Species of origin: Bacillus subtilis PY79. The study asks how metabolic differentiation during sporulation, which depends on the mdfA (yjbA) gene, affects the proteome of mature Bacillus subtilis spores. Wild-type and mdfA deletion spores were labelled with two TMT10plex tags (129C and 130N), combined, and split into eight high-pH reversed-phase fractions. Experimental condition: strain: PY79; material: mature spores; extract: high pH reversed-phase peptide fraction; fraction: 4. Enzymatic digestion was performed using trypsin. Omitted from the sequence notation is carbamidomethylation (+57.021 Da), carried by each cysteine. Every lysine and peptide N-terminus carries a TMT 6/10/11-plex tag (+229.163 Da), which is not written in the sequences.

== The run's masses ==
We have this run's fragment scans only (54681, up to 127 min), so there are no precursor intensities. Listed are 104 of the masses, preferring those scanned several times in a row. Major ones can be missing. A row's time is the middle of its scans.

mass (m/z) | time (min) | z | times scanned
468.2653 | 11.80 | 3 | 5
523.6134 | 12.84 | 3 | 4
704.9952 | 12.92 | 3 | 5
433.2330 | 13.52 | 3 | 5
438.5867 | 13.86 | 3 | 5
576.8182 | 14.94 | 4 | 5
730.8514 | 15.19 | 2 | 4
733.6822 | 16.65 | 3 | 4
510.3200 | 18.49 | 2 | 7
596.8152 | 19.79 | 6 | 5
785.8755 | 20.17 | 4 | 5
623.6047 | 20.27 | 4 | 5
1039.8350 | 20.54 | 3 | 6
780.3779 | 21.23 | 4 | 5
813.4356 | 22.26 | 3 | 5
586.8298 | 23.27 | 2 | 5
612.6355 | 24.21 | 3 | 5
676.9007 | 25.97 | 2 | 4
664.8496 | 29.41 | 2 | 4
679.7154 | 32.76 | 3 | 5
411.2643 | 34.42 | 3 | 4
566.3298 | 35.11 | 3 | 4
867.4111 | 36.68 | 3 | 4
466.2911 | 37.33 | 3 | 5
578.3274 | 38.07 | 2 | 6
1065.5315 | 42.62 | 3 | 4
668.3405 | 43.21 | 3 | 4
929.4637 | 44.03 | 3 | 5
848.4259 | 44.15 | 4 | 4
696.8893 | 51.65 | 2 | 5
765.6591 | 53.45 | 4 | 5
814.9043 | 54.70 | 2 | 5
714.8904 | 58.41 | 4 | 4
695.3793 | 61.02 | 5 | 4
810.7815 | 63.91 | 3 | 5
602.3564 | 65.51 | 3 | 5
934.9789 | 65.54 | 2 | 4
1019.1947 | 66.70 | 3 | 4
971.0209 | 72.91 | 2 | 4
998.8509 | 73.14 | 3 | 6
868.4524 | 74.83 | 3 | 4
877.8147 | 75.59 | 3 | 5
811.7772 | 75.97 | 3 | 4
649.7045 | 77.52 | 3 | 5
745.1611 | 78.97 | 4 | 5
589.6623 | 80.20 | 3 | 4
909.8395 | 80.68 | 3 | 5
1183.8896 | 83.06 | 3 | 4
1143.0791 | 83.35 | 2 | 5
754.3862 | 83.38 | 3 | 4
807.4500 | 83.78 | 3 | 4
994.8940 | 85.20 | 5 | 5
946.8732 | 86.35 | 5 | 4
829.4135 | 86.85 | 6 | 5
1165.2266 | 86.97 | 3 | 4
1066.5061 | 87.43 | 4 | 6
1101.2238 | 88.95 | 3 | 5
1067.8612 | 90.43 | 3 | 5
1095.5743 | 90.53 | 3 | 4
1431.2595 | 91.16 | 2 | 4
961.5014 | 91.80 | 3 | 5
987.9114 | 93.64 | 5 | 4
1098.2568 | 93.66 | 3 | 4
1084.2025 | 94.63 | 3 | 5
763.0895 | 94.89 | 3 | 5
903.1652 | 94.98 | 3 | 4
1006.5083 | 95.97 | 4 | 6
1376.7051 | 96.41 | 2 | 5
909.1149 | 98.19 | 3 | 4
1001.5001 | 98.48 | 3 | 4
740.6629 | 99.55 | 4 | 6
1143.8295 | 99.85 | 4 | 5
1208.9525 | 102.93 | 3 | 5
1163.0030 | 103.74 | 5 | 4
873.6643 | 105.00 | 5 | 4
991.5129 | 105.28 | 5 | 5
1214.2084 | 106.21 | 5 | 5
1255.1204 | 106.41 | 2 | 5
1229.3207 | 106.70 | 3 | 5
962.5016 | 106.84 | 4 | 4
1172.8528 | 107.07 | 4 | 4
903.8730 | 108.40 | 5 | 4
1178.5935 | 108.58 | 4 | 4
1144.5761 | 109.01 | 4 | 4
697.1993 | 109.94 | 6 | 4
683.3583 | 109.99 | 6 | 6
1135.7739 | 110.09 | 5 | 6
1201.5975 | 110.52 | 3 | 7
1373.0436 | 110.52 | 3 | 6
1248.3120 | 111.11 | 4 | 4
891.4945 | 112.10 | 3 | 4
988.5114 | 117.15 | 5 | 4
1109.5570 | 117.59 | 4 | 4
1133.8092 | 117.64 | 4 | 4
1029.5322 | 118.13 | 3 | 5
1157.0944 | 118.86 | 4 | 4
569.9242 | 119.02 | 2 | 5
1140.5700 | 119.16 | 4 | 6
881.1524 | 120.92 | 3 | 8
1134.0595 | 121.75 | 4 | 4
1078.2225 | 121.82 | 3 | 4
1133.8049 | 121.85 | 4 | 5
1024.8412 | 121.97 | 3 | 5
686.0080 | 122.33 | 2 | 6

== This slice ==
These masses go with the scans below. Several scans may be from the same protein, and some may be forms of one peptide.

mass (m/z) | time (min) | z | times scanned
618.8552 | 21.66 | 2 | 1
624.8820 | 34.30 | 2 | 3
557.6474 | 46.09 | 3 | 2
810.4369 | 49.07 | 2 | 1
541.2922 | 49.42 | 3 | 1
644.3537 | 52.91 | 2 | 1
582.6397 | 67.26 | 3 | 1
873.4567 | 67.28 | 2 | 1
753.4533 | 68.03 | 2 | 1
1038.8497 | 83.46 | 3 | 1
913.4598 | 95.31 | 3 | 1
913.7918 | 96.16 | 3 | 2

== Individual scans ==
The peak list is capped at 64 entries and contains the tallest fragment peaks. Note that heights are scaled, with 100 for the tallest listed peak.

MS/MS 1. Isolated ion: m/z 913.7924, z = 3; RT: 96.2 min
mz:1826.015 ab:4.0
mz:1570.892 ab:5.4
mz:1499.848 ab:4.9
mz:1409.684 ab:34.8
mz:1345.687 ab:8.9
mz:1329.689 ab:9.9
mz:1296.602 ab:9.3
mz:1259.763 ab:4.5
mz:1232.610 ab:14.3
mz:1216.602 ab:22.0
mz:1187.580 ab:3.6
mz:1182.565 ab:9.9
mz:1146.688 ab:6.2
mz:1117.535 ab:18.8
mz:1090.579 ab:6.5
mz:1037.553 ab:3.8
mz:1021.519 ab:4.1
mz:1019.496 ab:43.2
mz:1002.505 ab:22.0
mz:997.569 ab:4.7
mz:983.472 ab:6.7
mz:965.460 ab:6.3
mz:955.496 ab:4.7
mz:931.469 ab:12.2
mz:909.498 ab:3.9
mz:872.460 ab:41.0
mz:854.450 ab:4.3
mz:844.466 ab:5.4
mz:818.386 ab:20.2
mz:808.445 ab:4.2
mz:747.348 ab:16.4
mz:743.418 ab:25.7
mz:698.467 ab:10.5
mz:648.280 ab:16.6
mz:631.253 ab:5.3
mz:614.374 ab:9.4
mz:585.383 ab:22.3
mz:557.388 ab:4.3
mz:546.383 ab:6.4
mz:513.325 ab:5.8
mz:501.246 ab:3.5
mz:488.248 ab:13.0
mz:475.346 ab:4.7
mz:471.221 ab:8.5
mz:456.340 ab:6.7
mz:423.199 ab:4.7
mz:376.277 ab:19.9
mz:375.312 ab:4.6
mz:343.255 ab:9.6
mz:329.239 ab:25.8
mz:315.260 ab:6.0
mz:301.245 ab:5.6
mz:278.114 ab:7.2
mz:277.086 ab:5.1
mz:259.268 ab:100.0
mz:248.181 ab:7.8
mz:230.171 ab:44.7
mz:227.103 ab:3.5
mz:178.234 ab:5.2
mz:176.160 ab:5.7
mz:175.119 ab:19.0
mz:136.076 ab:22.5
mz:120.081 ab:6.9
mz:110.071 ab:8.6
Peak assignments:
mz,ion
175.119,y1+
488.248,y4+
648.280,y5+
747.348,y6+
818.386,y7+
931.469,y8+
1002.505,y9+
1117.535,y10+
1216.602,y11+
1329.689,y12+
329.239,b1+
513.325,b3+
614.374,b4+
743.418,b5+
872.460,b6+
1019.496,b7+
1182.565,b8+
1296.602,b9+
1409.684,b10+
471.221,y4-NH3+
631.253,y5-NH3+
854.450,b6-H2O+
955.496,b7-CH4SO+
1232.610,b9-CH4SO+
1345.687,b10-CH4SO+
301.245,a1+
844.466,a6+
277.086,int EM(ox)
278.114,int YN
136.076,imm. Y
230.171,cleaved tag
Best match: VPSTEEM(ox)YNIIVDALAVCPTDR with an M+1 precursor 0.99
Source protein: 5-methyltetrahydropteroyltriglutamate--homocysteine methyltransferase (metE, P80877)

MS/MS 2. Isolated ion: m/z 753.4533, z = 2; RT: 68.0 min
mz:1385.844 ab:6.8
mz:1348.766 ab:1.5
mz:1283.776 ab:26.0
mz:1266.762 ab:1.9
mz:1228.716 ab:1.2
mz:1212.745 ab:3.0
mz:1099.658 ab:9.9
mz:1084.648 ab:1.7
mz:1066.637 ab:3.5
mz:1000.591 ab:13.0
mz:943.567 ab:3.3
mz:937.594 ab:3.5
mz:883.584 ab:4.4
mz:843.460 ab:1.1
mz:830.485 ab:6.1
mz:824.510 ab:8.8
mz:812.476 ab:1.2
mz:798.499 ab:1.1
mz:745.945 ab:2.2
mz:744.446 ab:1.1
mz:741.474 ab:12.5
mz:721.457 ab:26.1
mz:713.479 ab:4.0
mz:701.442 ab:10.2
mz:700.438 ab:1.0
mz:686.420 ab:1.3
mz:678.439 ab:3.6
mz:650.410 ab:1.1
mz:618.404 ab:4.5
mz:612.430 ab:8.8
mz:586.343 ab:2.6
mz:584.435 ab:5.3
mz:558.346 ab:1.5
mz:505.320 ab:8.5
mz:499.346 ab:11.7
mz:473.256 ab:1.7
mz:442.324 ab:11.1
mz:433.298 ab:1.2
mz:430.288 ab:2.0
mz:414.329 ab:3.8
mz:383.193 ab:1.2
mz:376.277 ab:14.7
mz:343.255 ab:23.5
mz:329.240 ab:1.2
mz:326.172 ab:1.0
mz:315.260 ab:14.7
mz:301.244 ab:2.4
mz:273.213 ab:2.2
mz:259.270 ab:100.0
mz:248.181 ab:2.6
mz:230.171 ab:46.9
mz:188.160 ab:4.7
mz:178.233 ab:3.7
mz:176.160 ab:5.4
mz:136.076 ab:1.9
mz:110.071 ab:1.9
Peak assignments:
mz,ion
376.277,y1+
505.320,y2+
618.404,y3+
343.255,b1+
442.324,b2+
499.346,b3+
612.430,b4+
741.474,b5+
701.442,y4-CH4SO+
830.485,y5-CH4SO+
943.567,y6-CH4SO+
1000.591,y7-CH4SO+
1099.658,y8-CH4SO+
824.510,b6-CH4SO+
937.594,b7-CH4SO+
1066.637,b8-CH4SO+
315.260,a1+
414.329,a2+
584.435,a4+
713.479,a5+
721.457,p-CH4SO++
744.446,p-H2O++
230.171,cleaved tag
Best match: LVGLEM(ox)IEK 0.99
Source protein: Aminomethyltransferase (gcvT, P54378)

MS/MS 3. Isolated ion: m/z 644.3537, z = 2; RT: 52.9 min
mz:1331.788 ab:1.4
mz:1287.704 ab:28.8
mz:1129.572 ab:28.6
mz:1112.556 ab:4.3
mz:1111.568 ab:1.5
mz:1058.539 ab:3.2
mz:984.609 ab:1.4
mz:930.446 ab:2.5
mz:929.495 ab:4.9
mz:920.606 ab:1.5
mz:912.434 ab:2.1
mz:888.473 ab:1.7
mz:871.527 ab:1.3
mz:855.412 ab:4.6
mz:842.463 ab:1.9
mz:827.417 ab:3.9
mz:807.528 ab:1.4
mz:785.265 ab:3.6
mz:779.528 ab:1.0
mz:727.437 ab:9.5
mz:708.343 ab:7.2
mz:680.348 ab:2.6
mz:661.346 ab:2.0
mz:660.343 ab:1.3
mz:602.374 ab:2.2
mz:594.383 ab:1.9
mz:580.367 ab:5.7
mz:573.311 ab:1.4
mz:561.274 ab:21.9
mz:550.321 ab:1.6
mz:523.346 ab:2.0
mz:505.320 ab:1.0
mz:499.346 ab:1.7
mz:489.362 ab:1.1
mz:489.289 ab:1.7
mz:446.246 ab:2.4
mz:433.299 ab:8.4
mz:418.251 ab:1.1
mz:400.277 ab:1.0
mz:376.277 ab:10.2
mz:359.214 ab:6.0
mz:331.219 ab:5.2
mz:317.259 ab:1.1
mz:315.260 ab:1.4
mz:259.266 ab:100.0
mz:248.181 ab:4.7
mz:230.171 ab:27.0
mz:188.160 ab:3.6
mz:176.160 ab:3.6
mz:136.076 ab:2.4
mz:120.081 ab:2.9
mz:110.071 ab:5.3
Peak assignments:
mz,ion
376.277,y1+
433.299,y2+
580.367,y3+
727.437,y4+
842.463,y5+
929.495,y6+
359.214,b1+
446.246,b2+
561.274,b3+
708.343,b4+
855.412,b5+
912.434,b6+
331.219,a1+
418.251,a2+
680.348,a4+
827.417,a5+
1287.704,p+
120.081,imm. F
230.171,cleaved tag
Best match: ESDFFGK 0.99
Source protein: Aminomethyltransferase (gcvT, P54378)

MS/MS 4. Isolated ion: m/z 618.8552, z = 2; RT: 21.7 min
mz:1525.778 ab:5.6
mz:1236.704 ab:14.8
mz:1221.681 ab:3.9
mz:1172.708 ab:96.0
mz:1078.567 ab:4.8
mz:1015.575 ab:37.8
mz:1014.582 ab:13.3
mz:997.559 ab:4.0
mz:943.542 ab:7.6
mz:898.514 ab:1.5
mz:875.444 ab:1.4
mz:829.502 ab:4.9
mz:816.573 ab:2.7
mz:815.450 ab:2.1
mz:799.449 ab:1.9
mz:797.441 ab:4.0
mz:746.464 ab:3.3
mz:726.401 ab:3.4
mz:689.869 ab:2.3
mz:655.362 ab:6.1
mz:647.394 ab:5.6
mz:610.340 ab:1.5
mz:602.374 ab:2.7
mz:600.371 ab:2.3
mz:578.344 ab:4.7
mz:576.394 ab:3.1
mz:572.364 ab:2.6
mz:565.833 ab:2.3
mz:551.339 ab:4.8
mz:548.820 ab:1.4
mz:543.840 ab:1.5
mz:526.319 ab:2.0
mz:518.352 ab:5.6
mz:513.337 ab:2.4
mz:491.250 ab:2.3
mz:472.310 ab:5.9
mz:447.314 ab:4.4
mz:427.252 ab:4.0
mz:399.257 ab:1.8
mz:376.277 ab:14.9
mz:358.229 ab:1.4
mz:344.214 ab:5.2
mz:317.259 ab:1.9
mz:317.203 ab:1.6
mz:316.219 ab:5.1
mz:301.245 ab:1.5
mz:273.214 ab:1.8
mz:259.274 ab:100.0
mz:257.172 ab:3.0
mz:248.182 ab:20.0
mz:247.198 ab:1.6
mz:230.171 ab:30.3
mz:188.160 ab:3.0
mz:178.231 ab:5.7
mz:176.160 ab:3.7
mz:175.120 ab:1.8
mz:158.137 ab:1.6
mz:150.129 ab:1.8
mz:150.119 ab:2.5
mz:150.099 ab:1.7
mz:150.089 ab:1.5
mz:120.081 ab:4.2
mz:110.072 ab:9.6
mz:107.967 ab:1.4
Peak assignments:
mz,ion
376.277,y1+
447.314,y2+
518.352,y3+
647.394,y4+
746.464,y5+
344.214,b1+
491.250,b2+
829.502,y6-CH4SO+
427.252,b2-CH4SO+
526.319,b3-CH4SO+
655.362,b4-CH4SO+
726.401,b5-CH4SO+
797.441,b6-CH4SO+
316.219,a1+
610.340,p-NH3++
1236.704,p+
230.171,cleaved tag
Best match: NM(ox)VEAAK 0.90
Source protein: 5-methyltetrahydropteroyltriglutamate--homocysteine methyltransferase (metE, P80877)

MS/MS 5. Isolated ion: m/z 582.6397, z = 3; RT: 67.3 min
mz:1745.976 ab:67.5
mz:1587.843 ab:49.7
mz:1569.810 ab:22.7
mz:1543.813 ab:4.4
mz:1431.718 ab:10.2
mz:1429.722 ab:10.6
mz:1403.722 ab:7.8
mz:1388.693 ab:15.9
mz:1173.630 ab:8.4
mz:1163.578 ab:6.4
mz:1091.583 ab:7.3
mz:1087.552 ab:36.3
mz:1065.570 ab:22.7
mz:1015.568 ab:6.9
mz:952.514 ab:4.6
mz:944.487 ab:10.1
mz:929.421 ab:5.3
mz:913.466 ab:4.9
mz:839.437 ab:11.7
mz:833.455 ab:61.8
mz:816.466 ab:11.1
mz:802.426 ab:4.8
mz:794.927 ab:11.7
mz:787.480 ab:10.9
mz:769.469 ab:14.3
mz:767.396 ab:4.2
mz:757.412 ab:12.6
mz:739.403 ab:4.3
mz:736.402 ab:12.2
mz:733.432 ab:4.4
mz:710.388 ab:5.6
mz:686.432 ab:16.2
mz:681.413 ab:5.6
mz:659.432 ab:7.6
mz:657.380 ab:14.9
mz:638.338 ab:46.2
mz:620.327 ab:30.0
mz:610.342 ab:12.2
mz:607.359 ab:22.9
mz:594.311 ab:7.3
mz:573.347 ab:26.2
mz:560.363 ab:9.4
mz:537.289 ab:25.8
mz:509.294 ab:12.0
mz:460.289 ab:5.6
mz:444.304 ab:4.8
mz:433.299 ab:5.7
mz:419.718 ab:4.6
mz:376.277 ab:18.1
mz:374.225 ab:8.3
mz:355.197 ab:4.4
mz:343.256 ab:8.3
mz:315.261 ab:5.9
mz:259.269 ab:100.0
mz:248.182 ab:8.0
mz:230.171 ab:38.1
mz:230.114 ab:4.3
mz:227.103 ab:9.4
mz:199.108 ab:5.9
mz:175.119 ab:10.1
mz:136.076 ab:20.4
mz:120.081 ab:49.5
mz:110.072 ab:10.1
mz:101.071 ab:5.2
Peak assignments:
mz,ion
175.119,y1+
460.289,y4+
607.359,y5+
736.402,y6+
833.455,y7+
1429.722,y12+
374.225,b2+
537.289,b3+
638.338,b4+
913.466,b6+
944.487,y8-NH3+
620.327,b4-H2O+
767.396,b5-H2O+
509.294,a3+
610.342,a4+
101.071,imm. Q
120.081,imm. F
136.076,imm. Y
230.171,cleaved tag
Best match: SGYTFQPEFSVVR 0.99
Source protein: Uncharacterized protein YbxH (ybxH, P54426)

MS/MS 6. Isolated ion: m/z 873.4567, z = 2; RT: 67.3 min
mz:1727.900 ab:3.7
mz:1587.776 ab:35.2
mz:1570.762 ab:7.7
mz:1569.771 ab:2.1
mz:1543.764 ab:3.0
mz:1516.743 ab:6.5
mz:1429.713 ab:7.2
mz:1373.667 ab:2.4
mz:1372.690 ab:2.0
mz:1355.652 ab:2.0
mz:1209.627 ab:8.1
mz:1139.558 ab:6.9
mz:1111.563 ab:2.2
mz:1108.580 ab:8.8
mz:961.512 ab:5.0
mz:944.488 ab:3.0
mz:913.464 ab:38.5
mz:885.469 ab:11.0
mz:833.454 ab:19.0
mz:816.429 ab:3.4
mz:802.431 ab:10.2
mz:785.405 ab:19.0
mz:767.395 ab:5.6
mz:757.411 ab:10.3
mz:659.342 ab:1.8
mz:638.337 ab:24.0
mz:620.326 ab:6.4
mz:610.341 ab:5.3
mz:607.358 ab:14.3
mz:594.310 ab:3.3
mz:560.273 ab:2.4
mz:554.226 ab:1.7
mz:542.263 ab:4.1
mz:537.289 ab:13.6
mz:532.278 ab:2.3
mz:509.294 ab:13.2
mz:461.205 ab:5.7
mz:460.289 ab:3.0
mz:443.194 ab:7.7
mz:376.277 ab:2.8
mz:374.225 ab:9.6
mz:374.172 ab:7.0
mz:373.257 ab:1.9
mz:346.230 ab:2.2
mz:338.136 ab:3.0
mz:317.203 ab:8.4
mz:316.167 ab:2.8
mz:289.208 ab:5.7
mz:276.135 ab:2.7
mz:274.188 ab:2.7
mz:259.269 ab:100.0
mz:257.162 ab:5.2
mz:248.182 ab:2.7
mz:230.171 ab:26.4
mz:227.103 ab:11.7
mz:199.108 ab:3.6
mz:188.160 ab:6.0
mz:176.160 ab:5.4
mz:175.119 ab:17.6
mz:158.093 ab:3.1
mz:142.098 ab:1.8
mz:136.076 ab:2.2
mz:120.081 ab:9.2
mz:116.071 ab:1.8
The same neutral mass as scan 5, in a different charge state and at about the same time. Shared peaks include that scan's b3+, b4+, b6+, y1+, y4+, y5+, y7+ and y12+.
Peak assignments:
mz,ion
175.119,y1+
274.188,y2+
373.257,y3+
460.289,y4+
607.358,y5+
833.454,y7+
961.512,y8+
1108.580,y9+
1209.627,y10+
1372.690,y11+
1429.713,y12+
317.203,b1+
374.225,b2+
537.289,b3+
638.337,b4+
785.405,b5+
913.464,b6+
1139.558,b8+
1373.667,b10+
158.093,y1-NH3+
257.162,y2-NH3+
816.429,y7-NH3+
944.488,y8-NH3+
620.326,b4-H2O+
767.395,b5-H2O+
1355.652,b10-H2O+
289.208,a1+
346.230,a2+
509.294,a3+
610.341,a4+
757.411,a5+
885.469,a6+
1111.563,a8+
199.108,int PE-CO
227.103,int PE
276.135,int FQ
374.172,int PEF
461.205,int PEFS
560.273,int PEFSV
659.342,int PEFSVV
120.081,imm. F
136.076,imm. Y
230.171,cleaved tag
Best match: SGYTFQPEFSVVR 0.99
Source protein: Uncharacterized protein YbxH (ybxH, P54426)

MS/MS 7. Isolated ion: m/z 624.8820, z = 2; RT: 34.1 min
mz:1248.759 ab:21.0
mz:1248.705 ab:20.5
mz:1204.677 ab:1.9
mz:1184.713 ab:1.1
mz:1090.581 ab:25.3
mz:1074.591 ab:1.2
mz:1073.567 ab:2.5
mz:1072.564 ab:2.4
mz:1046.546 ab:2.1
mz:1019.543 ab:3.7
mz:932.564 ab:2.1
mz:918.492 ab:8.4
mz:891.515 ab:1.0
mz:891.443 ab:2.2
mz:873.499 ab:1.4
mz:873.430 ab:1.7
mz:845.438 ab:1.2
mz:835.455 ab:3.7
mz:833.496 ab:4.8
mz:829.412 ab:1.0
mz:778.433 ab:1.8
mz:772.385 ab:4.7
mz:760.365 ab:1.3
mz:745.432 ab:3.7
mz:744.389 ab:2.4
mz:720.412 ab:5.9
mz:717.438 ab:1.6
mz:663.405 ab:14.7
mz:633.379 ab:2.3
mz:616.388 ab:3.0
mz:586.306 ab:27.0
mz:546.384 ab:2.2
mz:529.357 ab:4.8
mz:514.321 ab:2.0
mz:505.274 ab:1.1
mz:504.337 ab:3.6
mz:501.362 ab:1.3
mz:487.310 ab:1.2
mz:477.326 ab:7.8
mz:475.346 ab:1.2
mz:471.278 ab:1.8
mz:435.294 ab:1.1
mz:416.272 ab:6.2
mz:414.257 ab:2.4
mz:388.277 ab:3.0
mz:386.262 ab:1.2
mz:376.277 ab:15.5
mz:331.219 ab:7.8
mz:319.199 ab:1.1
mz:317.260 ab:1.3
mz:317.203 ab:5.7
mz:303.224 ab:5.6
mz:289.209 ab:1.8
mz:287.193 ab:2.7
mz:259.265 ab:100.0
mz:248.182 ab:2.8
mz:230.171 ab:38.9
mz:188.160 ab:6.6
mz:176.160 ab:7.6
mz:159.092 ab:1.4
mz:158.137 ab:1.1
Peak assignments:
mz,ion
376.277,y1+
504.337,y2+
633.379,y3+
720.412,y4+
833.496,y5+
932.564,y6+
317.203,b1+
416.272,b2+
529.357,b3+
616.388,b4+
745.432,b5+
873.499,b6+
487.310,y2-NH3+
289.209,a1+
388.277,a2+
501.362,a3+
717.438,a5+
1248.759,p+
230.171,cleaved tag
Best match: SVLSEQK 0.99
Source protein: Aminomethyltransferase (gcvT, P54378)

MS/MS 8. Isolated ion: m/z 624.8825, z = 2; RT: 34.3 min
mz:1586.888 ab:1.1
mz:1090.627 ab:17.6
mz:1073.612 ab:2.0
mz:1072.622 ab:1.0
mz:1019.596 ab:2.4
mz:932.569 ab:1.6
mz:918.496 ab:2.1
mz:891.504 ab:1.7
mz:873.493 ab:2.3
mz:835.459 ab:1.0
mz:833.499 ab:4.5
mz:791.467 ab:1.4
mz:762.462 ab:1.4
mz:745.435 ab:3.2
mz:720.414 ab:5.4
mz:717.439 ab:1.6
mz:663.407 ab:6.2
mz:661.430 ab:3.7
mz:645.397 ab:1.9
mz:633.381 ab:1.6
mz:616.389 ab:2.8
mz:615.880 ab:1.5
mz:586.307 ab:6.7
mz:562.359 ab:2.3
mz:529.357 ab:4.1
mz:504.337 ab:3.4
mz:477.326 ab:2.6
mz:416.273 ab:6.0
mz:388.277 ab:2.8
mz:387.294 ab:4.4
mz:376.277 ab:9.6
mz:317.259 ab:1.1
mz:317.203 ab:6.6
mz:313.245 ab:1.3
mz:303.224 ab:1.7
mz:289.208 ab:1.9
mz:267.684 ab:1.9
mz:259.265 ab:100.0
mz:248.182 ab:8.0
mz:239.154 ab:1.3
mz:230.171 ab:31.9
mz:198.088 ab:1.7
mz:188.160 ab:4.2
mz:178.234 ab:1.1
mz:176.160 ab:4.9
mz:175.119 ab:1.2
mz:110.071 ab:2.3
The same precursor as scan 7 and at about the same time. Recurring here: scan 7's b5+, b6+, y1+, y2+, y3+, y4+, y5+ and y6+.
Peak assignments:
mz,ion
376.277,y1+
504.337,y2+
633.381,y3+
720.414,y4+
833.499,y5+
932.569,y6+
317.203,b1+
416.273,b2+
529.357,b3+
616.389,b4+
745.435,b5+
873.493,b6+
289.208,a1+
388.277,a2+
717.439,a5+
615.880,p-H2O++
230.171,cleaved tag
Best match: SVLSEQK 0.99
Source protein: Aminomethyltransferase (gcvT, P54378)

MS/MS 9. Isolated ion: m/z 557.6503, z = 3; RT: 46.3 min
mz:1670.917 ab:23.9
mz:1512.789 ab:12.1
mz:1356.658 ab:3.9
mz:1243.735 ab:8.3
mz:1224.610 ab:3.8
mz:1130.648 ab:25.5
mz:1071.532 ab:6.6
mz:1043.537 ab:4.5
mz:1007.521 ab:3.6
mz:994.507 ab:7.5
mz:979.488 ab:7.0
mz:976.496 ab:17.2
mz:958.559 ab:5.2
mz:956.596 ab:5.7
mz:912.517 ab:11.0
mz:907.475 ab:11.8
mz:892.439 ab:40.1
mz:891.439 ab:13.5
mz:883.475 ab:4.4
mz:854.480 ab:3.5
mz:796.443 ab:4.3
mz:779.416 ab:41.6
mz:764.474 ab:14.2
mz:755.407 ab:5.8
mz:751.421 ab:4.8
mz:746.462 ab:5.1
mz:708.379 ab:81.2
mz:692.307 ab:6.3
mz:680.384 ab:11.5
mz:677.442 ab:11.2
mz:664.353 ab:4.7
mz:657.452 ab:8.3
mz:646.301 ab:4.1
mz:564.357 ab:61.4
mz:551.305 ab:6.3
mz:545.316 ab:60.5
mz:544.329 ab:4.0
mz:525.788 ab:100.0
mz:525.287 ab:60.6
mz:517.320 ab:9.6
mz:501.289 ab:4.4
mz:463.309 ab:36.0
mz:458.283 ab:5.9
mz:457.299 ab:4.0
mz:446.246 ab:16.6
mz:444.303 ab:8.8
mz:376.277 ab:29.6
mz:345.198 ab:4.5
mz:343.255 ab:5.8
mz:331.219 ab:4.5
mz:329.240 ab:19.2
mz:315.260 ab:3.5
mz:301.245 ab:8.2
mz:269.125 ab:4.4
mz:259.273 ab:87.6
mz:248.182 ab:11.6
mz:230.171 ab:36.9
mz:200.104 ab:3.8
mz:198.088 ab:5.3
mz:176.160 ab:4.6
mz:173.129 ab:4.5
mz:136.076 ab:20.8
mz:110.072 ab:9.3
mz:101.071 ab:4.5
Peak assignments:
mz,ion
376.277,y1+
463.309,y2+
564.357,y3+
677.442,y4+
764.474,y5+
345.198,b1+
446.246,b2+
545.316,b3+
708.379,b4+
779.416,b5+
907.475,b6+
994.507,b7+
746.462,y5-H2O+
976.496,b7-H2O+
517.320,a3+
680.384,a4+
751.421,a5+
200.104,int AQ
101.071,imm. Q
136.076,imm. Y
230.171,cleaved tag
Best match: DTVYAQSLTSK 0.99
Source protein: 5-methyltetrahydropteroyltriglutamate--homocysteine methyltransferase (metE, P80877)

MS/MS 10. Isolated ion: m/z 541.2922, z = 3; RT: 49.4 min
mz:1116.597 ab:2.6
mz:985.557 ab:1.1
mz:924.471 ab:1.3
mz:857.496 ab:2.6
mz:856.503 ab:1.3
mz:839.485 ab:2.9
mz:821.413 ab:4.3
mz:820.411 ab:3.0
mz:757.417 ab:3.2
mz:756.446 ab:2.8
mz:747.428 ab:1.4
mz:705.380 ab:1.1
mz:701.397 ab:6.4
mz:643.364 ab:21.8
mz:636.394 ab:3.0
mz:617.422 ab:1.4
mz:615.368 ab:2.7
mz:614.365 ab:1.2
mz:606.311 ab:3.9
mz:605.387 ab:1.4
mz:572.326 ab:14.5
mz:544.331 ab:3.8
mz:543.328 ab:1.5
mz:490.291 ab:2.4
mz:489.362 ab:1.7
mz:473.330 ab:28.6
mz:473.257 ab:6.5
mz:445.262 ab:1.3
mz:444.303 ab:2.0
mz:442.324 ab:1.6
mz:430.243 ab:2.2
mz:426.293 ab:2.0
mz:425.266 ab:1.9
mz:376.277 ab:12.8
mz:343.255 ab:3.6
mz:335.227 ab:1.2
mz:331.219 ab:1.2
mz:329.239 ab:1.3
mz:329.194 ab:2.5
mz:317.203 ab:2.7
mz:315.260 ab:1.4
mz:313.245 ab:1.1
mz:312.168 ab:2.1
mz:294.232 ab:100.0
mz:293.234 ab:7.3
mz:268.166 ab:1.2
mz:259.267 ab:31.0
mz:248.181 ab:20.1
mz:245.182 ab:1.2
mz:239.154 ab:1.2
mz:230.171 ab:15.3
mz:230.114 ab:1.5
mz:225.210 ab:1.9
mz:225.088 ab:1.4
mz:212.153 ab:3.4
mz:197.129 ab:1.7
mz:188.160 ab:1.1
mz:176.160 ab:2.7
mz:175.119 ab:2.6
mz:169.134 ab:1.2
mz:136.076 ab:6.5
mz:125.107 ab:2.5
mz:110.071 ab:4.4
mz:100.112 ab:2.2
Peak assignments:
mz,ion
175.119,y1+
329.194,y3+
430.243,y4+
543.328,y5+
614.365,y6+
701.397,y7+
343.255,b1+
490.291,b2+
705.380,b4+
820.411,b5+
312.168,y3-NH3+
426.293,b2-CH4SO+
315.260,a1+
230.171,cleaved tag
544.331,y5+ 13C
615.368,y6+ 13C
821.413,b5+ 13C
Best match: LM(ox)TNDVSALTPGR with an M+2 precursor 0.90
Source protein: Aminomethyltransferase (gcvT, P54378)

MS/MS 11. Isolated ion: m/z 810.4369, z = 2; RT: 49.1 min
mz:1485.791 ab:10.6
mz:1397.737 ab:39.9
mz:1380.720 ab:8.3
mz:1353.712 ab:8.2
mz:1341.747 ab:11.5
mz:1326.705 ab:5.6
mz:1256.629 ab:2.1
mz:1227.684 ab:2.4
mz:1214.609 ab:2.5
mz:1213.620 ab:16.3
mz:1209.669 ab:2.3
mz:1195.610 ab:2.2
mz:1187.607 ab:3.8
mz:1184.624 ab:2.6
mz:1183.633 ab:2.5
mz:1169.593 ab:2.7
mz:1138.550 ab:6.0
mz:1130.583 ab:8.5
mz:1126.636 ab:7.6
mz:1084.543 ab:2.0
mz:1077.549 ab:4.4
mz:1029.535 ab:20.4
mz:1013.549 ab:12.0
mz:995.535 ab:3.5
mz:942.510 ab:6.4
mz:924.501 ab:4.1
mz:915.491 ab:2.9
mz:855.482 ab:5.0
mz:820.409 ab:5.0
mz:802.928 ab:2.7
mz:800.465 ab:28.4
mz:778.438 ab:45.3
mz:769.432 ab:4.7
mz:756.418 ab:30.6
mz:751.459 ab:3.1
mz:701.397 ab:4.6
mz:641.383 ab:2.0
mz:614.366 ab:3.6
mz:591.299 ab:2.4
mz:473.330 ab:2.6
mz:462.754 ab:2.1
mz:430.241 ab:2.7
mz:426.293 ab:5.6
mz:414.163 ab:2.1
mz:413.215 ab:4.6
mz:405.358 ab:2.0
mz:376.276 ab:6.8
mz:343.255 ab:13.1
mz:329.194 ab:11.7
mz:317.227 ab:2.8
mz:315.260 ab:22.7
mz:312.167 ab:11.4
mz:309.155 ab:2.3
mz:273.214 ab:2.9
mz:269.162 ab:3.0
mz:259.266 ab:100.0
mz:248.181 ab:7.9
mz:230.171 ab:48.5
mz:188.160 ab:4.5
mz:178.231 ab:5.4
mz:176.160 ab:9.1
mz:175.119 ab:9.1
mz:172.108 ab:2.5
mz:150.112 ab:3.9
Peak assignments:
mz,ion
175.119,y1+
329.194,y3+
430.241,y4+
614.366,y6+
701.397,y7+
800.465,y8+
915.491,y9+
1029.535,y10+
1130.583,y11+
343.255,b1+
820.409,b5+
1077.549,b8+
312.167,y3-NH3+
413.215,y4-NH3+
1213.620,y12-CH4SO+
426.293,b2-CH4SO+
641.383,b4-CH4SO+
855.482,b6-CH4SO+
942.510,b7-CH4SO+
1013.549,b8-CH4SO+
1126.636,b9-CH4SO+
1227.684,b10-CH4SO+
315.260,a1+
778.438,p-CH4SO++
230.171,cleaved tag
Best match: LM(ox)TNDVSALTPGR 0.99
Source protein: Aminomethyltransferase (gcvT, P54378)

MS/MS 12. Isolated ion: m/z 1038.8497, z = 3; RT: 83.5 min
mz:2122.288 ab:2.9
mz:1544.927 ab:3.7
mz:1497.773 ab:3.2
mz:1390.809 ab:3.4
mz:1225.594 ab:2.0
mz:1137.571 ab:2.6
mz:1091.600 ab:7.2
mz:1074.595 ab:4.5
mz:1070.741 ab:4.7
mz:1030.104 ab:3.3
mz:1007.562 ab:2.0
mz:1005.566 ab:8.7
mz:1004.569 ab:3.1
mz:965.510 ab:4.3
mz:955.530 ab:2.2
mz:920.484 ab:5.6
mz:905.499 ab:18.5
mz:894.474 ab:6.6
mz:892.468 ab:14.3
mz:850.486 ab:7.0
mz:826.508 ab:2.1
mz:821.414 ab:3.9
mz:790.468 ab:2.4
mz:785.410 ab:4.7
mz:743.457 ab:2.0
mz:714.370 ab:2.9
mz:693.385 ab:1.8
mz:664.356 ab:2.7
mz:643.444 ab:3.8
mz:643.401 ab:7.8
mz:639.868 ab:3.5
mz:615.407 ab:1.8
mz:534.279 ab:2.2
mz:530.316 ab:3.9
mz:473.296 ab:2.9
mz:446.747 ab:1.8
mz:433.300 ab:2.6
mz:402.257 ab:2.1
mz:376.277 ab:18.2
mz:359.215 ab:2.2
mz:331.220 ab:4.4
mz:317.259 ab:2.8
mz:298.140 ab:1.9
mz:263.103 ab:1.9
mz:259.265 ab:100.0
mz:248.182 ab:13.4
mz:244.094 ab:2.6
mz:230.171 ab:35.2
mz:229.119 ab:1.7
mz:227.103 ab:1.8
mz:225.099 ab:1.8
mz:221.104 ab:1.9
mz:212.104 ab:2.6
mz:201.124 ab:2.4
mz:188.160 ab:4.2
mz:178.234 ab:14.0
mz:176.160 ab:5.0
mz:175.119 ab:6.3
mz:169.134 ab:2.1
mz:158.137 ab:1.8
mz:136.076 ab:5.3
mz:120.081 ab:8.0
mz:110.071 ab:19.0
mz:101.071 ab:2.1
Peak assignments:
mz,ion
175.119,y1+
850.486,y7+
965.510,y8+
331.220,b1+
402.257,b2+
473.296,b3+
530.316,b4+
643.401,b5+
790.468,b6+
905.499,b7+
1004.569,b8+
1091.600,b9+
615.407,a5+
101.071,imm. Q
110.071,imm. H
120.081,imm. F
230.171,cleaved tag
1005.566,b8+ 13C
Best match: TAAGLFDVSHM(ox)GEVEVSGNDSLSFLQR with an M+3 precursor 0.55; else TAAGLFDVSHM(ox)GEVEVSGN(deam)DSLSFLQR with an M+2 precursor 0.35
A deamidated peptide is hard to tell from a heavier isotope of the unmodified one.
Source protein: Aminomethyltransferase (gcvT, P54378)

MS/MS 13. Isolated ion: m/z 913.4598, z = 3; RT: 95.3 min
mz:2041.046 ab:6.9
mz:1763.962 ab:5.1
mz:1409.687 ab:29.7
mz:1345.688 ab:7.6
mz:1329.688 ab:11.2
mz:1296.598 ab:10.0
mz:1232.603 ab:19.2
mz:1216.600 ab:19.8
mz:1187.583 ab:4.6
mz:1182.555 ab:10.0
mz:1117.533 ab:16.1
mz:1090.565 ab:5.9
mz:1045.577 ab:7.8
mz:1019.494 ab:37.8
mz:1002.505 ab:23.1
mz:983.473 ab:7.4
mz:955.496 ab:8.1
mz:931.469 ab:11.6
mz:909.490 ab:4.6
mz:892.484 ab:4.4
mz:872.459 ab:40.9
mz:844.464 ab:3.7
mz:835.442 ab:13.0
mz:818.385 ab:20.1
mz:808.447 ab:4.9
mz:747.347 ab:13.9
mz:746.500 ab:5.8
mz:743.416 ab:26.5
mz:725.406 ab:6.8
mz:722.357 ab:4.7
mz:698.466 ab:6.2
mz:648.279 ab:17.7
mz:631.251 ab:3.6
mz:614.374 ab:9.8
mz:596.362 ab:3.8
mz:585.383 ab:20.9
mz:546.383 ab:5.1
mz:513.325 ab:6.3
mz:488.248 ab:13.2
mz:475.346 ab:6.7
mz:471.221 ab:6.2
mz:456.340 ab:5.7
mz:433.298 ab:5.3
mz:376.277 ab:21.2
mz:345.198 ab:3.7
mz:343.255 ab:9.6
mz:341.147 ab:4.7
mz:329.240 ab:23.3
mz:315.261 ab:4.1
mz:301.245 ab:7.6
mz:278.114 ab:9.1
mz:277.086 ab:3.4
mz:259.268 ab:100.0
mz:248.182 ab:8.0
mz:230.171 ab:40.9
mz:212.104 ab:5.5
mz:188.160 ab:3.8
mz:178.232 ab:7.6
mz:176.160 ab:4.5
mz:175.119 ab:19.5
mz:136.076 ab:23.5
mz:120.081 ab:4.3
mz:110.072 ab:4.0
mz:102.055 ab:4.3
Peak assignments:
mz,ion
175.119,y1+
488.248,y4+
648.279,y5+
747.347,y6+
818.385,y7+
931.469,y8+
1002.505,y9+
1117.533,y10+
1216.600,y11+
1329.688,y12+
329.240,b1+
513.325,b3+
614.374,b4+
743.416,b5+
872.459,b6+
1019.494,b7+
1182.555,b8+
1296.598,b9+
1409.687,b10+
471.221,y4-NH3+
631.251,y5-NH3+
596.362,b4-H2O+
725.406,b5-H2O+
955.496,b7-CH4SO+
1232.603,b9-CH4SO+
1345.688,b10-CH4SO+
301.245,a1+
844.464,a6+
277.086,int EM(ox)
278.114,int YN
102.055,imm. E
136.076,imm. Y
230.171,cleaved tag
Best match: VPSTEEM(ox)YNIIVDALAVCPTDR 0.99
Source protein: 5-methyltetrahydropteroyltriglutamate--homocysteine methyltransferase (metE, P80877)

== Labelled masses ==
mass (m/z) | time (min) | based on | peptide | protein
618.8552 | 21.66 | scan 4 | NM(ox)VEAAK | metE
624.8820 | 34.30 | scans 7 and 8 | SVLSEQK | gcvT
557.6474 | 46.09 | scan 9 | DTVYAQSLTSK | metE
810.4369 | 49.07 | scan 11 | LM(ox)TNDVSALTPGR | gcvT
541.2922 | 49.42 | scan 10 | LM(ox)TNDVSALTPGR with an M+2 precursor | gcvT
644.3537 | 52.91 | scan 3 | ESDFFGK | gcvT
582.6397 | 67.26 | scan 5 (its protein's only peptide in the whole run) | SGYTFQPEFSVVR | ybxH (rests on one peptide)
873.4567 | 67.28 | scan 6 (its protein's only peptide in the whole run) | SGYTFQPEFSVVR | ybxH (rests on one peptide)
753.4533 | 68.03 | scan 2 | LVGLEM(ox)IEK | gcvT
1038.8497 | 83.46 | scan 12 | TAAGLFDVSHM(ox)GEVEVSGNDSLSFLQR with an M+3 precursor (uncertain) | gcvT
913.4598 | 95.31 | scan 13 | VPSTEEM(ox)YNIIVDALAVCPTDR | metE
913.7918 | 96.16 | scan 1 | VPSTEEM(ox)YNIIVDALAVCPTDR with an M+1 precursor | metE

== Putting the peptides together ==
- Scans 1, 4, 9 and 13: 3 peptides of 5-methyltetrahydropteroyltriglutamate--homocysteine methyltransferase (metE, P80877). These scans cover residues 540-550, 702-723 and 746-752 of its 762 residues.
- Scans 2, 3, 7, 8, 10, 11 and 12: 5 peptides of Aminomethyltransferase (gcvT, P54378). These scans cover residues 42-81, 264-277 and 285-293 of its 362 residues.